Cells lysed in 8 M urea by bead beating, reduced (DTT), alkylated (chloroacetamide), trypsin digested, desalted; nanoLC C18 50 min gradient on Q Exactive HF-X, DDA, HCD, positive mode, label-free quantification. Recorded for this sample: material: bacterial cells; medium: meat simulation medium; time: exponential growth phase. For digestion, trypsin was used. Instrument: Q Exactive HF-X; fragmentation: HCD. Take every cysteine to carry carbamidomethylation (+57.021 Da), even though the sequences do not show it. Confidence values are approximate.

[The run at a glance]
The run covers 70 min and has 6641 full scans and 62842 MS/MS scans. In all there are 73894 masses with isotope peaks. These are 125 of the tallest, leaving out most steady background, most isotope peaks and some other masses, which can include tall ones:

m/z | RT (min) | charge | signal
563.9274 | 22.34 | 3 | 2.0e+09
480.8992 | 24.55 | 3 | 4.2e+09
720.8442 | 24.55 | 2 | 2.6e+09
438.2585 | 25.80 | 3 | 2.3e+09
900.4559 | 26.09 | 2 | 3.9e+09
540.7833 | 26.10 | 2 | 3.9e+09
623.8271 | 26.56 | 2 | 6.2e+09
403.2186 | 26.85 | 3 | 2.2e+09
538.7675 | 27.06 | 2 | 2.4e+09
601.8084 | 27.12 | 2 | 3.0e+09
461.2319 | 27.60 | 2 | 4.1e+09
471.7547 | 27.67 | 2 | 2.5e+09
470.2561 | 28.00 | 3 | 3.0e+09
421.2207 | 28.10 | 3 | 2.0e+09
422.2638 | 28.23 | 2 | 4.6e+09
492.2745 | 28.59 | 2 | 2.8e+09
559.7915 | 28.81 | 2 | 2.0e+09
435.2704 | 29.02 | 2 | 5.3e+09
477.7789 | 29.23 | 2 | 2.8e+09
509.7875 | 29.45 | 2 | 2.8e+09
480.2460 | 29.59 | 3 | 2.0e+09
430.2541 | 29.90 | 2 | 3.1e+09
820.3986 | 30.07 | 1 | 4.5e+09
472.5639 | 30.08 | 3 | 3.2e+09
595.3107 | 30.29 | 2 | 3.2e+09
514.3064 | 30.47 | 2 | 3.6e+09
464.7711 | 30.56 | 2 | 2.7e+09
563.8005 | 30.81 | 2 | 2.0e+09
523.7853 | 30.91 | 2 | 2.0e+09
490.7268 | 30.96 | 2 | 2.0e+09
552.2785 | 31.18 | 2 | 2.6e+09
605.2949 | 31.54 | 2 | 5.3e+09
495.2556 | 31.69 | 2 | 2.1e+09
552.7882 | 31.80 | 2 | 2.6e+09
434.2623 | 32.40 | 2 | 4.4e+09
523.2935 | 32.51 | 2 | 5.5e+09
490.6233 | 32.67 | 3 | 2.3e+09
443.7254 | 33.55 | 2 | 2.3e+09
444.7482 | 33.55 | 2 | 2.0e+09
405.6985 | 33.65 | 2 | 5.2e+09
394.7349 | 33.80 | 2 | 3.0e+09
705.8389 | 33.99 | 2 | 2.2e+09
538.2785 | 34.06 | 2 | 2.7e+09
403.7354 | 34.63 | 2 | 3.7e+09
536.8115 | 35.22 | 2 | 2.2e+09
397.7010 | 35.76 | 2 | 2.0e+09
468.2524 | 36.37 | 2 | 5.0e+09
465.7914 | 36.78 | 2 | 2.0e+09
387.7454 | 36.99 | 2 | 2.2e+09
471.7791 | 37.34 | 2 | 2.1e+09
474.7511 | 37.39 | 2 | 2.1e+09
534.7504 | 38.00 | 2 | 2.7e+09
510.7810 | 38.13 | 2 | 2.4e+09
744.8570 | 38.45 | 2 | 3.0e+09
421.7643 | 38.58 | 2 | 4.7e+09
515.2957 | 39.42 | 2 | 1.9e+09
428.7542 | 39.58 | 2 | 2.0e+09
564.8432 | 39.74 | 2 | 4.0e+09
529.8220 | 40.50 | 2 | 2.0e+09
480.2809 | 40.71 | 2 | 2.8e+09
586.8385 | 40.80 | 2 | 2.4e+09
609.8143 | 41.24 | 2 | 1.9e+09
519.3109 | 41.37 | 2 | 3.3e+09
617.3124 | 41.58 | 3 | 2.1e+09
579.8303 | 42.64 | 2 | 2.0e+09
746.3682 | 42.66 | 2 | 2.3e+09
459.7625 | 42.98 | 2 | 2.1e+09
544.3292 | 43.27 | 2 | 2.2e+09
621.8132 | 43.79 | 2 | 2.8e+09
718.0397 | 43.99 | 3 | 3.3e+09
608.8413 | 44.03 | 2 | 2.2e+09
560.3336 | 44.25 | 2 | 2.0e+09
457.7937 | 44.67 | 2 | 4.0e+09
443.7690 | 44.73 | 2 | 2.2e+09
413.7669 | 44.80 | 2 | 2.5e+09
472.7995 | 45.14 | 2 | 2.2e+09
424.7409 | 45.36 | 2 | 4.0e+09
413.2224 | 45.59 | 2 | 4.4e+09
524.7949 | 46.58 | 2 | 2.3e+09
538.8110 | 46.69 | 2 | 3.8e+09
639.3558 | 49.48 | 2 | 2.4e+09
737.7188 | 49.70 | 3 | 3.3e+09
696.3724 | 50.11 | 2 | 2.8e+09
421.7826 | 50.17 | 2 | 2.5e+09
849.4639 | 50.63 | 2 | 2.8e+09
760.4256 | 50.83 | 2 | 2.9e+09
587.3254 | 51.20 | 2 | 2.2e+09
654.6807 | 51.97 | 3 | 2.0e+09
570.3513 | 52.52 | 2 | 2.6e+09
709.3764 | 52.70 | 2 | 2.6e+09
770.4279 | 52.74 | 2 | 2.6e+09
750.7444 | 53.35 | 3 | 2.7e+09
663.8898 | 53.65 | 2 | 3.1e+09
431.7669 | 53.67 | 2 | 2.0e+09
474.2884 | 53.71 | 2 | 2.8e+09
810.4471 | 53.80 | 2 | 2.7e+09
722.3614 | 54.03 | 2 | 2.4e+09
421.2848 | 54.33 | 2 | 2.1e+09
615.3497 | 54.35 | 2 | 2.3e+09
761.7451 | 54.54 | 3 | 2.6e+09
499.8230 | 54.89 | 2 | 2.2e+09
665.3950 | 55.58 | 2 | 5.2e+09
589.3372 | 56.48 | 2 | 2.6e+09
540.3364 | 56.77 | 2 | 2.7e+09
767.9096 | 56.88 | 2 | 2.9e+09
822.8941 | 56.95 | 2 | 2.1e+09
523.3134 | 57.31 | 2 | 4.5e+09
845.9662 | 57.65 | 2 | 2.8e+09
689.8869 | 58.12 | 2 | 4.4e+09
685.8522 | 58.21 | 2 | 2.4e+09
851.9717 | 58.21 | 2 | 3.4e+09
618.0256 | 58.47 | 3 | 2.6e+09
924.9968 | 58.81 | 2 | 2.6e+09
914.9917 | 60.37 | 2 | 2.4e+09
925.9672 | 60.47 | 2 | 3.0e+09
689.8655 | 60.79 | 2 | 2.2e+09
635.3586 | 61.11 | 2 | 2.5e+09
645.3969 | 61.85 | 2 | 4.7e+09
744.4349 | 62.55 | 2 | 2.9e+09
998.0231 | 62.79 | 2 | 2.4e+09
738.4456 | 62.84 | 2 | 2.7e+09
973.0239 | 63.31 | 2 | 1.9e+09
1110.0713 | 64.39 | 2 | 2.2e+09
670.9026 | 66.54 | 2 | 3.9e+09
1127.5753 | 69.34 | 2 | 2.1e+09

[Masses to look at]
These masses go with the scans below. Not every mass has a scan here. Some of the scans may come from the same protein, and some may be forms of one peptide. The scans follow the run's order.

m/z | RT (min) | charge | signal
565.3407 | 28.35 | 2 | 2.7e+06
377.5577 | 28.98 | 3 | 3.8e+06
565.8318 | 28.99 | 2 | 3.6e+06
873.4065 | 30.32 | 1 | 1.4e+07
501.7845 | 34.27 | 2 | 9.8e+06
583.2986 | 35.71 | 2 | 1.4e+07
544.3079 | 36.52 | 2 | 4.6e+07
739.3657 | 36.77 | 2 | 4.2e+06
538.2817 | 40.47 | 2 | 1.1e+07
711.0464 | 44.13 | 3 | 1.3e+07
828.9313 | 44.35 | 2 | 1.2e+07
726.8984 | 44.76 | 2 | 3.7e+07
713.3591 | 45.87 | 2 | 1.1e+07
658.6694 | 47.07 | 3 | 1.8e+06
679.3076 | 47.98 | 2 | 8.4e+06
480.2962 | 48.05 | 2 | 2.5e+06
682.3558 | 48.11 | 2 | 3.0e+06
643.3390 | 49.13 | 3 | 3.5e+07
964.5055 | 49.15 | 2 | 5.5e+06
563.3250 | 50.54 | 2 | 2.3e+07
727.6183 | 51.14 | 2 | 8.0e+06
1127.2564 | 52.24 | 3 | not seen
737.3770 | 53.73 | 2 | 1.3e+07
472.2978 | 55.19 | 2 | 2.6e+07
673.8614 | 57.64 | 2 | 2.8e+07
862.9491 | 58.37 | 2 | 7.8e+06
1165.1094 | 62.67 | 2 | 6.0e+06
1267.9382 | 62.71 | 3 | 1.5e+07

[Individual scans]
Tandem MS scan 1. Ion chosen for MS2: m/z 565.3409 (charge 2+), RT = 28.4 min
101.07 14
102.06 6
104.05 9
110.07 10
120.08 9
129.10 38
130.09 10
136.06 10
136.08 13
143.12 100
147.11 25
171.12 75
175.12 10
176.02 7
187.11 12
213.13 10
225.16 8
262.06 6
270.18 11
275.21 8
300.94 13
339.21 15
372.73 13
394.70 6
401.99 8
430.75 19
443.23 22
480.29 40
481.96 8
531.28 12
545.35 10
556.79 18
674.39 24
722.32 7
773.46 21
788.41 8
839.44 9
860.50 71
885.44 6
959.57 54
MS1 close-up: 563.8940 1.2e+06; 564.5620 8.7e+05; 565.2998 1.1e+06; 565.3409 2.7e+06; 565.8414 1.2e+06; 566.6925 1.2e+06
Proposed peptide: AVVSVENGVKK 0.99
Protein: CdaR family protein (RAK27_02350, A0AAW9K137)
Peak annotations:
- imm E, 102.06
- y1-18, 129.10
- y1-17, 130.09
- a2, 143.12
- y1, 147.11
- b2, 171.12
- int VS, 187.11
- b3, 270.18
- y2, 275.21
- b4-18, 339.21
- y8(2+), 430.75
- y9(2+), 480.29
- y5, 545.35
- y6, 674.39
- y7, 773.46
- y8, 860.50
- y9, 959.57

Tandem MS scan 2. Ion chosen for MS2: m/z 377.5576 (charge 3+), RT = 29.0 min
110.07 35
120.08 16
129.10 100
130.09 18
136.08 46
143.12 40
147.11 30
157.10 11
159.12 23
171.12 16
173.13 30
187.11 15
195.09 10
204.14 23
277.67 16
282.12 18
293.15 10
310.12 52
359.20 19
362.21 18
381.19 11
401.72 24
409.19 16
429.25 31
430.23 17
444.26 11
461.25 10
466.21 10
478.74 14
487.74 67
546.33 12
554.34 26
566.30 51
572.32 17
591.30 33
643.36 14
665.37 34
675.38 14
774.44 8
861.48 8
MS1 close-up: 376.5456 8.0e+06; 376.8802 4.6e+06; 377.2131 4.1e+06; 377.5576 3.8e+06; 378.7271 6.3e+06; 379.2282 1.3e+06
Compared with scan 1, the neutral mass is about 0.98 Da heavier. Shared peaks include that scan's b2 and y1. Moved by the same mass: that scan's y5 to 546.33, y6 to 675.38, y7 to 774.44, y8 to 861.48.
Proposed peptide: AVVSVEN(deam)GVKK 0.90
Protein: CdaR family protein (RAK27_02350, A0AAW9K137)
Peak annotations:
- y1-18, 129.10
- y1-17, 130.09
- a2, 143.12
- y1, 147.11
- b2, 171.12
- y5, 546.33
- y6, 675.38
- y7, 774.44
- y8, 861.48

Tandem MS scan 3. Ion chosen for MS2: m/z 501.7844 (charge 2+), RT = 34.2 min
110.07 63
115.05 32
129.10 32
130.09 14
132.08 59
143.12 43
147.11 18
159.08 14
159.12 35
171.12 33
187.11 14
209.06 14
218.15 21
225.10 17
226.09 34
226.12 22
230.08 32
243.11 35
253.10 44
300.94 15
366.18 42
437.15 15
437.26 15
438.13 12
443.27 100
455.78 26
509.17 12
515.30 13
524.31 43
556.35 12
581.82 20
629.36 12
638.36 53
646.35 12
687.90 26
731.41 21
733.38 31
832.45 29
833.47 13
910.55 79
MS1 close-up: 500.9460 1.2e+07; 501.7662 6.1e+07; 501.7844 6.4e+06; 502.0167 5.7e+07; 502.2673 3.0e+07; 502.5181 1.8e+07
Compared with scan 2, the neutral mass is about 128.10 Da lighter. The peaks in common include that scan's b2 and y1. Moved by the same mass: scan 2's y7 to 646.35 (y6 here), y8 to 733.38 (y7 here).
Proposed peptide: AVVSVEN(deam)GVK 0.75
Protein: CdaR family protein (RAK27_02350, A0AAW9K137), if the peptide is right
Peak annotations:
- y1-18, 129.10
- y1-17, 130.09
- a2, 143.12
- y1, 147.11
- b2, 171.12
- y6, 646.35
- y7, 733.38
- y8, 832.45

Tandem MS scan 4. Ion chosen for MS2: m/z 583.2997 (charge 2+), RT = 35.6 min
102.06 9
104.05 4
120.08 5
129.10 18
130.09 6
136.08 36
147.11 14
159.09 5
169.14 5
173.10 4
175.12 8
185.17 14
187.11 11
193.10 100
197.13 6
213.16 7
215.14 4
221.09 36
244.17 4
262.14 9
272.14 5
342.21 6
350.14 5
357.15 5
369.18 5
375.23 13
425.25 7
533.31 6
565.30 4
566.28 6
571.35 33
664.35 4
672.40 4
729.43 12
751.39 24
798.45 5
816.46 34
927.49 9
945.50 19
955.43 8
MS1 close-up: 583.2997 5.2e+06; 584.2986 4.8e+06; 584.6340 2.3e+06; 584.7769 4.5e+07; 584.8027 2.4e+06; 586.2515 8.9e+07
Proposed peptide: GYESGTPVLDK 0.99
Protein: CdaR family protein (RAK27_02350, A0AAW9K137)
Peak annotations:
- imm E, 102.06
- y1-18, 129.10
- y1-17, 130.09
- imm Y, 136.08
- y1, 147.11
- int PV-28, 169.14
- int VL-28, 185.17
- a2, 193.10
- int PV, 197.13
- int VL, 213.16
- b2, 221.09
- y2, 262.14
- b3, 350.14
- y3, 375.23
- int PVLD, 425.25
- y5, 571.35
- y6, 672.40
- y7, 729.43
- y8-18, 798.45
- y8, 816.46
- y9-18, 927.49
- y9, 945.50

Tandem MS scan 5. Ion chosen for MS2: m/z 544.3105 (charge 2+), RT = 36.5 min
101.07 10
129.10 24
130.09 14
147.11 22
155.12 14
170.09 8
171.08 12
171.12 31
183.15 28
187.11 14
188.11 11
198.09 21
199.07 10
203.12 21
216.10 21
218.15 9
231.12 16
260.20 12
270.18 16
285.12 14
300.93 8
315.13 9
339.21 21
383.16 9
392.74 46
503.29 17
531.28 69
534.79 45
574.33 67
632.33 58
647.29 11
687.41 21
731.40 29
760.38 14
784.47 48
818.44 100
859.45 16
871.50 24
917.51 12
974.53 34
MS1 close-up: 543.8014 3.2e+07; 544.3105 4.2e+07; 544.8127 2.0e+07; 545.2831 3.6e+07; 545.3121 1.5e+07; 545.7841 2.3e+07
Proposed peptide: LGVSVTPSEAK 0.99
Protein: CdaR family protein (RAK27_02350, A0AAW9K137)
Peak annotations:
- y1-18, 129.10
- y1-17, 130.09
- y1, 147.11
- b2, 171.12
- int VS, 187.11
- y2, 218.15
- b3, 270.18
- b4-18, 339.21
- y5, 531.28
- y6, 632.33
- y7, 731.40
- y8, 818.44
- y9, 917.51
- y10, 974.53
Apparently also in the isolation window: QSSPIADQLK [z=2] - b2 216.10, y2 260.20, y4 503.29, y5 574.33, y6 687.41, y7 784.47, y8 871.50

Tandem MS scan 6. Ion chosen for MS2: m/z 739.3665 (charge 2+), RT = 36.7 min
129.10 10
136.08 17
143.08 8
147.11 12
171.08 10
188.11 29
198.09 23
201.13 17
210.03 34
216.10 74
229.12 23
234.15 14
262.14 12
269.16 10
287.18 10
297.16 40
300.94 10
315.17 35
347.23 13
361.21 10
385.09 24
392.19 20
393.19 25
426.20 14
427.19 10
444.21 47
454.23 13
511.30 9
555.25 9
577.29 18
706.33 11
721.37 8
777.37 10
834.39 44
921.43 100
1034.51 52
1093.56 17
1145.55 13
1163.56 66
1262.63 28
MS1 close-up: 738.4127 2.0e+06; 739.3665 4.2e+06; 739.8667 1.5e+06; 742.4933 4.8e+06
Proposed peptide: NTVEISGAESEVDK 0.99
Protein: CdaR family protein (RAK27_02350, A0AAW9K137)
Peak annotations:
- y1-18, 129.10
- y1, 147.11
- a2, 188.11
- b2-18, 198.09
- int TV, 201.13
- b2, 216.10
- int VE, 229.12
- y2, 262.14
- a3, 287.18
- b3-18, 297.16
- b3, 315.17
- y3, 361.21
- b4-18, 426.20
- b4-17, 427.19
- b4, 444.21
- y5, 577.29
- y6, 706.33
- y7, 777.37
- y8, 834.39
- y9, 921.43
- y10, 1034.51
- y11-18, 1145.55
- y11, 1163.56
- y12, 1262.63

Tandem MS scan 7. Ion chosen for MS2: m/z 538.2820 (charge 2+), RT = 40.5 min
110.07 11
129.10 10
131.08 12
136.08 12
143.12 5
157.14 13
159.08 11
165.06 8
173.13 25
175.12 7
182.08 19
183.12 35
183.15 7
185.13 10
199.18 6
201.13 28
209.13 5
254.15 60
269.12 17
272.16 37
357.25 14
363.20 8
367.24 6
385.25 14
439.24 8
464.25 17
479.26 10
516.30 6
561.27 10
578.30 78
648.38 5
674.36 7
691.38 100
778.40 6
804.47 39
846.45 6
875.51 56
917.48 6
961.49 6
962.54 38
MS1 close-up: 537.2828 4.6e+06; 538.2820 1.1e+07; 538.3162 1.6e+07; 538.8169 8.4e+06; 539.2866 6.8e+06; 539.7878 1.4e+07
Proposed peptide: GTTSLHPISY 0.70
Protein: 3-phosphoshikimate 1-carboxyvinyltransferase (aroA, A0AAW9JVI0), if the peptide is right
Peak annotations:
- imm H, 110.07
- a2, 131.08
- imm Y, 136.08
- b2, 159.08
- y1, 182.08
- y2, 269.12
- y4, 479.26
- y8, 917.48

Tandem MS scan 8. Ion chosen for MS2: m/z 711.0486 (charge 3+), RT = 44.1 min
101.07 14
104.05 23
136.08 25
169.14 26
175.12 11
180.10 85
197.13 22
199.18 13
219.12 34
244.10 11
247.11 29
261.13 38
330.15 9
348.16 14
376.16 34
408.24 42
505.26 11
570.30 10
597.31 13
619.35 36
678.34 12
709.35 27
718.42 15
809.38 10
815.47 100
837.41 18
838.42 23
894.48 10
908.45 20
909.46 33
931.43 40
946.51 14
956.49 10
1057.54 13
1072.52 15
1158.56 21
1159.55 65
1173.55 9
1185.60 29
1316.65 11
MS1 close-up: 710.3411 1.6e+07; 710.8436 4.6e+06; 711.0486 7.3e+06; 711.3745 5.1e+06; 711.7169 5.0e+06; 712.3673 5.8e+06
Proposed peptide: GTTSLHPISYQMPVSSAQVK 0.90
Protein: 3-phosphoshikimate 1-carboxyvinyltransferase (aroA, A0AAW9JVI0)
Peak annotations:
- imm Q, 101.07
- imm M, 104.05
- imm Y, 136.08
- y8(2+), 408.24
- int PVSSAQ, 570.30
- b6, 597.31
- y6, 619.35
- y7, 718.42
- y8, 815.47
- b9, 894.48
- y9, 946.51
- b10, 1057.54
- b11, 1185.60
- b12, 1316.65

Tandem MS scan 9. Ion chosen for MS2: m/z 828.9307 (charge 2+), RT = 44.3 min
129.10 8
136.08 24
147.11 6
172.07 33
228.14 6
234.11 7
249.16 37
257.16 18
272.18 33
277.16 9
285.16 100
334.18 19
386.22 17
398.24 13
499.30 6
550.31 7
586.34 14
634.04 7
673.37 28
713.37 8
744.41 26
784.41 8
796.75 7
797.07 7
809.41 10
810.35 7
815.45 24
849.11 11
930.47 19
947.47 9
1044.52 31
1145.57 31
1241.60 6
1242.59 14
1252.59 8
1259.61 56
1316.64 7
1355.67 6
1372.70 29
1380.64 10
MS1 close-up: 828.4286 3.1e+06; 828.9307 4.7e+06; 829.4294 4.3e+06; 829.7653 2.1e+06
Proposed peptide: NGLLNTNDAASSLNPR 0.99
Protein: CdaR family protein (RAK27_02350, A0AAW9K137)
Peak annotations:
- b2, 172.07
- int LN, 228.14
- a3, 257.16
- y2, 272.18
- b3, 285.16
- y3, 386.22
- b4, 398.24
- y4, 499.30
- y5, 586.34
- y6, 673.37
- y7, 744.41
- y8, 815.45
- y9, 930.47
- y10, 1044.52
- y11, 1145.57
- y12-18, 1241.60
- y12-17, 1242.59
- y12, 1259.61
- y13-17, 1355.67
- y13, 1372.70

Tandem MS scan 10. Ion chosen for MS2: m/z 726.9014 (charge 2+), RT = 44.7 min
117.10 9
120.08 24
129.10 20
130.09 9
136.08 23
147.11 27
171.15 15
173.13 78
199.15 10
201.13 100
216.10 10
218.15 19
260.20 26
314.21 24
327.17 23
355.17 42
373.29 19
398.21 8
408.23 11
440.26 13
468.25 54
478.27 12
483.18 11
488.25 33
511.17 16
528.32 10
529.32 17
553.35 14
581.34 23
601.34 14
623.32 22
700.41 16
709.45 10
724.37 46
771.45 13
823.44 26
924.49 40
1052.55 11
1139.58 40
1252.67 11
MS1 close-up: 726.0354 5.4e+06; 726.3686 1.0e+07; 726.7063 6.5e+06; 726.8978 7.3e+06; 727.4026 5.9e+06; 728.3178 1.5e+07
Proposed peptide: SIISQTVTSQNFK 0.99
Protein: CdaR family protein (RAK27_02350, A0AAW9K137)
Peak annotations:
- imm F, 120.08
- y1-18, 129.10
- y1-17, 130.09
- y1, 147.11
- a2, 173.13
- b2, 201.13
- int SQ, 216.10
- b3, 314.21
- y3, 408.23
- y5, 623.32
- y6, 724.37
- y7, 823.44
- y8, 924.49
- y9, 1052.55
- y10, 1139.58
- y11, 1252.67

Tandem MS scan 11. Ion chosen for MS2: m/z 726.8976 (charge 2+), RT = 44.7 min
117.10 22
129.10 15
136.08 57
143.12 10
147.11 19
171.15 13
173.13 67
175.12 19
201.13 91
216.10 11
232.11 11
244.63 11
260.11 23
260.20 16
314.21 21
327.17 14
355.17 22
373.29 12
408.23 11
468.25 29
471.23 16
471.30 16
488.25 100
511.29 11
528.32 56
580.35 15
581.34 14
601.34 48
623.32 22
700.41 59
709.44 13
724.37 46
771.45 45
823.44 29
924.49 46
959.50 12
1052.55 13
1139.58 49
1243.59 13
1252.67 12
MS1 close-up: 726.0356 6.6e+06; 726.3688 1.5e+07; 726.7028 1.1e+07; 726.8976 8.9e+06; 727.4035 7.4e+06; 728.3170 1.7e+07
The same precursor as scan 10 and at about the same time. Shared peaks include that scan's y3, y5, y6, y7, y8, y9, y10 and y11.
Proposed peptide: SIISQTVTSQNFK 0.99
Protein: CdaR family protein (RAK27_02350, A0AAW9K137)
Peak annotations:
- y1-18, 129.10
- y1, 147.11
- a2, 173.13
- b2, 201.13
- b3, 314.21
- y3, 408.23
- b5-18, 511.29
- y5, 623.32
- y6, 724.37
- y7, 823.44
- y8, 924.49
- y9, 1052.55
- y10, 1139.58
- y11, 1252.67

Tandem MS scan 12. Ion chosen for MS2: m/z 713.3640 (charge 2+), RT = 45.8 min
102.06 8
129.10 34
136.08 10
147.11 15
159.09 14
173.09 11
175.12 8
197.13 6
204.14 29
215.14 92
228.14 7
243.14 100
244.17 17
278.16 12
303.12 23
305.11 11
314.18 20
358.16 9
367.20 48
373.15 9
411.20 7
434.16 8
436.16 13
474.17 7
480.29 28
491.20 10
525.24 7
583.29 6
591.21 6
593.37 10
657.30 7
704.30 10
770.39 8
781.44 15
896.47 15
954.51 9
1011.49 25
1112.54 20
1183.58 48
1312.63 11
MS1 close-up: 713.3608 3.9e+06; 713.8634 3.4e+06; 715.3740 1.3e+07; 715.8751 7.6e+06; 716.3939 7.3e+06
Proposed peptide: IEATDDGMIIYGK 0.90
Protein: 3-phosphoshikimate 1-carboxyvinyltransferase (aroA, A0AAW9JVI0)
Peak annotations:
- imm E, 102.06
- y1-18, 129.10
- imm Y, 136.08
- y1, 147.11
- int AT, 173.09
- y2, 204.14
- a2, 215.14
- b2, 243.14
- b3, 314.18
- y3, 367.20
- y4, 480.29
- y11-18(2+), 583.29
- y5, 593.37
- y7, 781.44
- y8, 896.47
- y9, 1011.49
- y10, 1112.54
- y11, 1183.58
- y12, 1312.63

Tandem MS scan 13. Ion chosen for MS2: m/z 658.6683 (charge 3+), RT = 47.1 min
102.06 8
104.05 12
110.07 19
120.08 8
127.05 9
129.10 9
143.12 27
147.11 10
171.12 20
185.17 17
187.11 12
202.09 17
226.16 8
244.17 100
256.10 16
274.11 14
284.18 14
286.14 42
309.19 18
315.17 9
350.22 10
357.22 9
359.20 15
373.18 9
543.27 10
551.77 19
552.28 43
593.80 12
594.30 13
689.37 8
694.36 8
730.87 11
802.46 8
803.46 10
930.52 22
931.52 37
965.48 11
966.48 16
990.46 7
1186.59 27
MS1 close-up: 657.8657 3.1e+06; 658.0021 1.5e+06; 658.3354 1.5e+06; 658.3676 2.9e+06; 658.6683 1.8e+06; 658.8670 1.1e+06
Proposed peptide: GSEVISNVPVYVDVDHDK with an M+2 precursor 0.65; alternatively GSEVISN(deam)VPVYVDVDHDK with an M+1 precursor 0.25
The extra dalton could be deamidation or an isotope peak.
Protein: CdaR family protein (RAK27_02350, A0AAW9K137)
Peak annotations (top candidate):
- imm E, 102.06
- imm H, 110.07
- b2-18, 127.05
- y1-18, 129.10
- y1, 147.11
- b3-18, 256.10
- b3, 274.11
- b4, 373.18
- y10(2+), 593.80
- y10(2+) 13C, 594.30
- y8, 990.46
- y10, 1186.59

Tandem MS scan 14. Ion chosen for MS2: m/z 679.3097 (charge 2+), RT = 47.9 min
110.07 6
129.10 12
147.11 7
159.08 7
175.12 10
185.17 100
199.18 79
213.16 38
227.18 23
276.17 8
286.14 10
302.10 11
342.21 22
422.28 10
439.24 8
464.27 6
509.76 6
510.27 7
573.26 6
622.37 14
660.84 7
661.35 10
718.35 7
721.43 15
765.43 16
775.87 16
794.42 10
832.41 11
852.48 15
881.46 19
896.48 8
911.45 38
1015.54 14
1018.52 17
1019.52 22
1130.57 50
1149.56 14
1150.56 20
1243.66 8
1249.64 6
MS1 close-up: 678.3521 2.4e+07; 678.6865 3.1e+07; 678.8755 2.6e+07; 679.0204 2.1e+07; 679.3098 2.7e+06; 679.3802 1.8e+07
Proposed peptide: ADDCMSTIAAFR 0.90
Protein: 3-phosphoshikimate 1-carboxyvinyltransferase (aroA, A0AAW9JVI0)
Peak annotations:
- a2, 159.08
- y1, 175.12
- b3, 302.10
- y4, 464.27
- y7, 765.43
- y8, 896.48
Apparently also in the isolation window: IIDYMVAEFKK [z=2] - y1 147.11, b2 227.18, b3 342.21, y3 422.28, y5 622.37, y6 721.43, y7 852.48, y8 1015.54, y9 1130.57, y10 1243.66

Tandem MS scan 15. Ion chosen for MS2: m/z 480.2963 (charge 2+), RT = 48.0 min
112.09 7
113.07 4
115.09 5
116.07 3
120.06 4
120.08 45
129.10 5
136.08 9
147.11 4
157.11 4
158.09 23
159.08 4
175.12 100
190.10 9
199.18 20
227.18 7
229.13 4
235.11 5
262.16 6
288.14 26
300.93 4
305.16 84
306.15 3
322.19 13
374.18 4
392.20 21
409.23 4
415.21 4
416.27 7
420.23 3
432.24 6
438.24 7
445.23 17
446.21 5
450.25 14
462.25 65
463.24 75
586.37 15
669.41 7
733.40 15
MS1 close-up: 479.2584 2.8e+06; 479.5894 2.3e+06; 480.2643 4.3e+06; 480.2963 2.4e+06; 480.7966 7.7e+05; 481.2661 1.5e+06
Proposed peptide: LLM(ox)GILAGR 0.90; alternatively IIGM(ox)LQLR 0.05
Different peptides fit this precursor.
Protein: 3-phosphoshikimate 1-carboxyvinyltransferase (aroA, A0AAW9JVI0)
Peak annotations (top candidate):
- imm R-17, 112.09
- y1-18, 157.11
- y1-17, 158.09
- y1, 175.12
- a2, 199.18
- b2, 227.18
- y4, 416.27
- y6, 586.37
- y7-64, 669.41
- y7, 733.40

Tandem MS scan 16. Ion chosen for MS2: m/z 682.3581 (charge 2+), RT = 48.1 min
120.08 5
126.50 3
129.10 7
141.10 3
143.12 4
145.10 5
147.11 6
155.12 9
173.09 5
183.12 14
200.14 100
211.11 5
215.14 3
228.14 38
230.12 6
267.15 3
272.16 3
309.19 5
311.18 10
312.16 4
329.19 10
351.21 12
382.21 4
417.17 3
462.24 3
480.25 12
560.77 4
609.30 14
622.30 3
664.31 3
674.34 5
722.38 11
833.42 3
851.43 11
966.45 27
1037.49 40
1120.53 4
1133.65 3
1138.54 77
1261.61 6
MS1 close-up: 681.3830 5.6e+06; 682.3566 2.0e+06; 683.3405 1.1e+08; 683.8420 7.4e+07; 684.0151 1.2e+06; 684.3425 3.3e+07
Proposed peptide: no reliable match

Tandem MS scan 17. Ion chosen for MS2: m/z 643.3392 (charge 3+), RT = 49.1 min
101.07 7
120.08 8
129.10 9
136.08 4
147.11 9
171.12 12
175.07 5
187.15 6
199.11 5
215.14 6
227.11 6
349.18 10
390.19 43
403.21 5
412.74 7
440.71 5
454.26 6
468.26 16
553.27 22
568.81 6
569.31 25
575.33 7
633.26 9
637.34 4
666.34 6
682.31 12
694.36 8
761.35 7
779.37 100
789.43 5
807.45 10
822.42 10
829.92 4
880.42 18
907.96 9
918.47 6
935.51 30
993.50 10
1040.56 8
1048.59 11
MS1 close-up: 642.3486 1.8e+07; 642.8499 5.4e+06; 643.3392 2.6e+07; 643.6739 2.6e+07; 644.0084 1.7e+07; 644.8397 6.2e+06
Proposed peptide: LGVGEHTIQLTPEGFSDK 0.99
Protein: CdaR family protein (RAK27_02350, A0AAW9K137)
Peak annotations:
- imm Q, 101.07
- imm F, 120.08
- y1-18, 129.10
- y1, 147.11
- b2, 171.12
- int TI-28, 187.15
- int TP, 199.11
- int TI, 215.14
- int PE, 227.11
- y3, 349.18
- y7(2+), 390.19
- y8(2+), 440.71
- b9(2+), 468.26
- y5, 553.27
- b11(2+), 575.33
- int PEGFSD, 633.26
- precursor-18(3+), 637.34
- y6, 682.31
- b7, 694.36
- y7-18, 761.35
- y7, 779.37
- b8-18, 789.43
- b8, 807.45
- y15(2+), 829.92
- y8, 880.42
- y17(2+), 907.96
- b9, 935.51
- y9, 993.50
- b10, 1048.59

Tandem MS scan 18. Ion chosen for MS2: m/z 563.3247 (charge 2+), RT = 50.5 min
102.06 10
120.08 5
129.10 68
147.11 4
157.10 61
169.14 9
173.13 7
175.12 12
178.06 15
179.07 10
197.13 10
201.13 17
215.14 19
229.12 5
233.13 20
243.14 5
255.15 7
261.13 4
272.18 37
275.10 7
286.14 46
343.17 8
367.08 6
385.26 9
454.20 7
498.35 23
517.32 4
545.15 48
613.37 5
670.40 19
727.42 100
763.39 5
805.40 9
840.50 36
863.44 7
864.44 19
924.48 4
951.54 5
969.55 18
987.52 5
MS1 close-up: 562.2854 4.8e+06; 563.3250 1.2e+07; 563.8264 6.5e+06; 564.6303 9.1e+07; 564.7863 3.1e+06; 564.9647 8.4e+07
Proposed peptide: GVEIGGDLIPR 0.99
Protein: 3-phosphoshikimate 1-carboxyvinyltransferase (aroA, A0AAW9JVI0)
Peak annotations:
- imm E, 102.06
- a2, 129.10
- b2, 157.10
- y1, 175.12
- int VE-28, 201.13
- int EI-28, 215.14
- int VE, 229.12
- int EI, 243.14
- y2-17, 255.15
- y2, 272.18
- b3, 286.14
- int IGGD, 343.17
- y3, 385.26
- y4, 498.35
- y5, 613.37
- y6, 670.40
- y7, 727.42
- y8, 840.50
- y9-18, 951.54
- y9, 969.55

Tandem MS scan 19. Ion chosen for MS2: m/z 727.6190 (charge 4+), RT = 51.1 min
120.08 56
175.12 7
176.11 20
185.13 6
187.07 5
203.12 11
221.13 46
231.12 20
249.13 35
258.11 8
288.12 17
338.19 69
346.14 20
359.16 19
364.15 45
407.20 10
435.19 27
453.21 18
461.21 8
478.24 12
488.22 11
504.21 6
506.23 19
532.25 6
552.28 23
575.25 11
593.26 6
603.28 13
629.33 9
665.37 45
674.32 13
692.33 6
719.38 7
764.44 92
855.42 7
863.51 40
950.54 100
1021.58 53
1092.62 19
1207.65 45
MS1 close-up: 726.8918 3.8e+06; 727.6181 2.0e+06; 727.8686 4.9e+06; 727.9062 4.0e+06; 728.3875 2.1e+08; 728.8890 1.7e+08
Proposed peptide: none found

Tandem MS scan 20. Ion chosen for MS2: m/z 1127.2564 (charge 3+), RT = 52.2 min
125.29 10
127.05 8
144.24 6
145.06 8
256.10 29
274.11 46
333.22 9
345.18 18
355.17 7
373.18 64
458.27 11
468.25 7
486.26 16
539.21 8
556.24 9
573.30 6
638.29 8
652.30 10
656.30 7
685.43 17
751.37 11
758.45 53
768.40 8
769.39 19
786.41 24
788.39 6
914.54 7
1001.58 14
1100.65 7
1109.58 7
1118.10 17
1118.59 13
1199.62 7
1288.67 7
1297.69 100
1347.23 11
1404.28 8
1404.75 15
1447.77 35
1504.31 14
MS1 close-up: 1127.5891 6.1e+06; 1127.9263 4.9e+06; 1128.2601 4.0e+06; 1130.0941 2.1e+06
Proposed peptide: GSEVISNVPVYVDVDHDKYYVSGVPQTVSVK 0.90
Protein: CdaR family protein (RAK27_02350, A0AAW9K137)
Peak annotations:
- b2-18, 127.05
- b2, 145.06
- b3-18, 256.10
- b3, 274.11
- y3, 333.22
- a4, 345.18
- b4-18, 355.17
- b4, 373.18
- a5, 458.27
- b5-18, 468.25
- b5, 486.26
- b6, 573.30
- y7, 758.45
- b8-18, 768.40
- b8-17, 769.39
- b8, 786.41
- y9, 914.54
- y10, 1001.58
- y11, 1100.65
- y20-17(2+), 1109.58
- y21(2+), 1199.62
- y23-18(2+), 1288.67
- y23(2+), 1297.69

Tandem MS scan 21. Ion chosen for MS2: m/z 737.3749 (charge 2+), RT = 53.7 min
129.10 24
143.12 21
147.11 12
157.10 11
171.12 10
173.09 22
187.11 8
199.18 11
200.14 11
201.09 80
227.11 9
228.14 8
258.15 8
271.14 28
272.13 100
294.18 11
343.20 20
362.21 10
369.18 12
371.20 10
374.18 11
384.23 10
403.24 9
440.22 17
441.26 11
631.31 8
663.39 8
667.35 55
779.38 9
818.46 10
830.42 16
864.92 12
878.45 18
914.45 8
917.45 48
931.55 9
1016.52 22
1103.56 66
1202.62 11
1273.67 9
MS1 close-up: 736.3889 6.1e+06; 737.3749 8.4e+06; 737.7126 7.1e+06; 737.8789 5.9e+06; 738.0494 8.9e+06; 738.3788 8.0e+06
Proposed peptide: AEAVSVSYPEFFK 0.99
Protein: 3-phosphoshikimate 1-carboxyvinyltransferase (aroA, A0AAW9JVI0)
Peak annotations:
- y1-18, 129.10
- y1, 147.11
- a2, 173.09
- int VS, 187.11
- b2, 201.09
- int PE, 227.11
- int AVS, 258.15
- b3, 272.13
- y2, 294.18
- a4, 343.20
- b4, 371.20
- int PEF, 374.18
- b5-18, 440.22
- y3, 441.26
- y5, 667.35
- y6, 830.42
- y7, 917.45
- y8, 1016.52
- y9, 1103.56
- y10, 1202.62
- y11, 1273.67
Apparently also in the isolation window: LGEHNIDVLEGNEQFINAAK [z=3] - b2 171.12, y4 403.24, y6 663.39, b7 779.38, b8 878.45

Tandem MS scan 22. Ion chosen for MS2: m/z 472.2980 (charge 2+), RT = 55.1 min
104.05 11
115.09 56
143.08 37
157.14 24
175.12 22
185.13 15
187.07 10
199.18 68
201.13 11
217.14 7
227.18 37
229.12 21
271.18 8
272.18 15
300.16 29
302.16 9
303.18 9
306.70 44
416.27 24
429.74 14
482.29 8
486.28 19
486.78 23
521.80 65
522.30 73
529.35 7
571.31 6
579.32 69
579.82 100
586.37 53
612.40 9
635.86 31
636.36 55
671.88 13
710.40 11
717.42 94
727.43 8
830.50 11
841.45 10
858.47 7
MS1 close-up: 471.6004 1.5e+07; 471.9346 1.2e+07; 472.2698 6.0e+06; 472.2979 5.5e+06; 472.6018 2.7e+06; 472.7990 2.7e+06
Against scan 15, this peptide measures about 16.00 Da lighter. Shared peaks include scan 15's b2, y1, y4 and y6. Shifted by that mass: scan 15's y7 to 717.42.
Proposed peptide: LLMGILAGR 0.99
Protein: 3-phosphoshikimate 1-carboxyvinyltransferase (aroA, A0AAW9JVI0)
Peak annotations:
- imm M, 104.05
- y1, 175.12
- a2, 199.18
- b2, 227.18
- int LMG, 302.16
- y3, 303.18
- y4, 416.27
- y5, 529.35
- y6, 586.37
- y7, 717.42
- y8, 830.50

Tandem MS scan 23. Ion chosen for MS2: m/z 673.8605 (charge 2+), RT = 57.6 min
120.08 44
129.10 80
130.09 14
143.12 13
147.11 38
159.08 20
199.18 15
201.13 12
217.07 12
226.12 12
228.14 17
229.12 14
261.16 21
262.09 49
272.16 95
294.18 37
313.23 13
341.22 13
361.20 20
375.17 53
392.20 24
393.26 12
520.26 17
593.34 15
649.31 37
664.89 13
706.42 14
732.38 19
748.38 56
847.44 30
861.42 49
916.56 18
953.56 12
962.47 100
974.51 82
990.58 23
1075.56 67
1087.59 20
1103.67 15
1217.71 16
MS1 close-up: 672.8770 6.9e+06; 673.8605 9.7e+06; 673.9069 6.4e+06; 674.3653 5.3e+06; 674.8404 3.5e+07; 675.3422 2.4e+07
Proposed peptide: TGIIDVVEQMGGK 0.99
Protein: 3-phosphoshikimate 1-carboxyvinyltransferase (aroA, A0AAW9JVI0)
Peak annotations:
- y1-18, 129.10
- y1-17, 130.09
- y1, 147.11
- b2, 159.08
- int ID-28, 201.13
- int ID, 229.12
- y3, 261.16
- b3, 272.16
- y4-17, 375.17
- y4, 392.20
- y5, 520.26
- y6, 649.31
- y7, 748.38
- y8, 847.44
- y9, 962.47
- y10, 1075.56

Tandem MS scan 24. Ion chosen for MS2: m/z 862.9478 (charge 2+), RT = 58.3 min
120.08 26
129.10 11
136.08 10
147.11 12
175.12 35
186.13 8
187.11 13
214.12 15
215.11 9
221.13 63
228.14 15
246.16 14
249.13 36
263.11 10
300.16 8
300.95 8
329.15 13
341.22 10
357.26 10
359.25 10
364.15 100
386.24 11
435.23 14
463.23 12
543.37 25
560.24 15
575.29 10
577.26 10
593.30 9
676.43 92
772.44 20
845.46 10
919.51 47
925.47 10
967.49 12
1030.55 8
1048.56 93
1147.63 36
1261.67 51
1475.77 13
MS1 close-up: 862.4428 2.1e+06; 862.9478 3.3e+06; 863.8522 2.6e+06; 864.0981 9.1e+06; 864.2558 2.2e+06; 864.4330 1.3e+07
Proposed peptide: TFDVNVEFNDALLAR with an M+1 precursor 0.99
Protein: CdaR family protein (RAK27_02350, A0AAW9K137)
Peak annotations:
- imm F, 120.08
- y1, 175.12
- int VN-28, 186.13
- int DV-28, 187.11
- int VN, 214.12
- int DV, 215.11
- a2, 221.13
- y2, 246.16
- b2, 249.13
- int FD, 263.11
- int DAL, 300.16
- int DVN, 329.15
- y3, 359.25
- b3, 364.15
- a4, 435.23
- b4, 463.23
- y5, 543.37
- b5-17, 560.24
- b5, 577.26
- y7, 772.44
- y8, 919.51
- y9-18, 1030.55
- y9, 1048.56
- y10, 1147.63
- y11, 1261.67
- y13, 1475.77

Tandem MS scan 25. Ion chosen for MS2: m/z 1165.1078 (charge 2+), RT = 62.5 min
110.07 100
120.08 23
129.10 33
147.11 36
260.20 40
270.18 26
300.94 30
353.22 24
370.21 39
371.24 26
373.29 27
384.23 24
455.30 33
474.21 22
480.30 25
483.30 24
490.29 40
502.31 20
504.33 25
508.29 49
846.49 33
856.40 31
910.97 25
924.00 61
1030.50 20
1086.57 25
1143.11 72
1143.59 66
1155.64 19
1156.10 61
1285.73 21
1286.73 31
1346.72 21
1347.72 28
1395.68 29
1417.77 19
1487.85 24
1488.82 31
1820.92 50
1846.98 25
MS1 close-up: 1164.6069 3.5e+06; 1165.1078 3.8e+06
Proposed peptide: no confident match

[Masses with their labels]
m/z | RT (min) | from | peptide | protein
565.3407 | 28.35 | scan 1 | AVVSVENGVKK | CdaR family protein (A0AAW9K137)
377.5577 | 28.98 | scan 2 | AVVSVEN(deam)GVKK | CdaR family protein (A0AAW9K137)
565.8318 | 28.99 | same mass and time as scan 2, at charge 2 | AVVSVEN(deam)GVKK | CdaR family protein (A0AAW9K137)
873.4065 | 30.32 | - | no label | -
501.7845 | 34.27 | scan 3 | AVVSVEN(deam)GVK (uncertain) | CdaR family protein (A0AAW9K137), if the peptide is right
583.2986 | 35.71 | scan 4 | GYESGTPVLDK | CdaR family protein (A0AAW9K137)
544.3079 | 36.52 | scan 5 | LGVSVTPSEAK | CdaR family protein (A0AAW9K137)
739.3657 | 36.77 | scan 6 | NTVEISGAESEVDK | CdaR family protein (A0AAW9K137)
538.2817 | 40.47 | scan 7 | GTTSLHPISY (uncertain) | aroA, if the peptide is right
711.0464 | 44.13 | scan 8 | GTTSLHPISYQMPVSSAQVK | aroA
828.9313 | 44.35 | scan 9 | NGLLNTNDAASSLNPR | CdaR family protein (A0AAW9K137)
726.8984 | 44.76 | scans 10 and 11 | SIISQTVTSQNFK | CdaR family protein (A0AAW9K137)
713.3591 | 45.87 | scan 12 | IEATDDGMIIYGK | aroA
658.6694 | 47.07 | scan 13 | GSEVISNVPVYVDVDHDK with an M+2 precursor (uncertain) | CdaR family protein (A0AAW9K137)
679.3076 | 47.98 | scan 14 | ADDCMSTIAAFR | aroA
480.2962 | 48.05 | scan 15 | LLM(ox)GILAGR | aroA
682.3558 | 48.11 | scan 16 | no label | -
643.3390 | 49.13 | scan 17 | LGVGEHTIQLTPEGFSDK | CdaR family protein (A0AAW9K137)
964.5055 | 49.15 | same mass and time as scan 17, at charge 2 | LGVGEHTIQLTPEGFSDK | CdaR family protein (A0AAW9K137)
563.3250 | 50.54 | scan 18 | GVEIGGDLIPR | aroA
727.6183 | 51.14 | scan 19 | no label | -
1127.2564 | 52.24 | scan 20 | GSEVISNVPVYVDVDHDKYYVSGVPQTVSVK | CdaR family protein (A0AAW9K137)
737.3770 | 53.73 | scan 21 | AEAVSVSYPEFFK | aroA
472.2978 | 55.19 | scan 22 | LLMGILAGR | aroA
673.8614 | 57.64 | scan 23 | TGIIDVVEQMGGK | aroA
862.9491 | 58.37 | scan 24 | TFDVNVEFNDALLAR with an M+1 precursor | CdaR family protein (A0AAW9K137)
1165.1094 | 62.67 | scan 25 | no label | -
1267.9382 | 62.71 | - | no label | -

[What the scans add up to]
- Scans 1, 2, 4, 5, 6, 9, 10, 11, 13, 17, 20 and 24: 10 peptides of CdaR family protein (RAK27_02350, A0AAW9K137). These scans cover residues 32-78, 84-96, 105-133, 143-182 and 188-198 of its 380 residues. Scan 3 may belong here too.
- Scans 8, 12, 14, 15, 18, 21, 22 and 23: 7 peptides of 3-phosphoshikimate 1-carboxyvinyltransferase (aroA, A0AAW9JVI0). These scans cover residues 45-56, 97-105, 151-170, 263-275, 301-311, 360-372 and 409-421 of its 428 residues. Scan 7 may belong here too.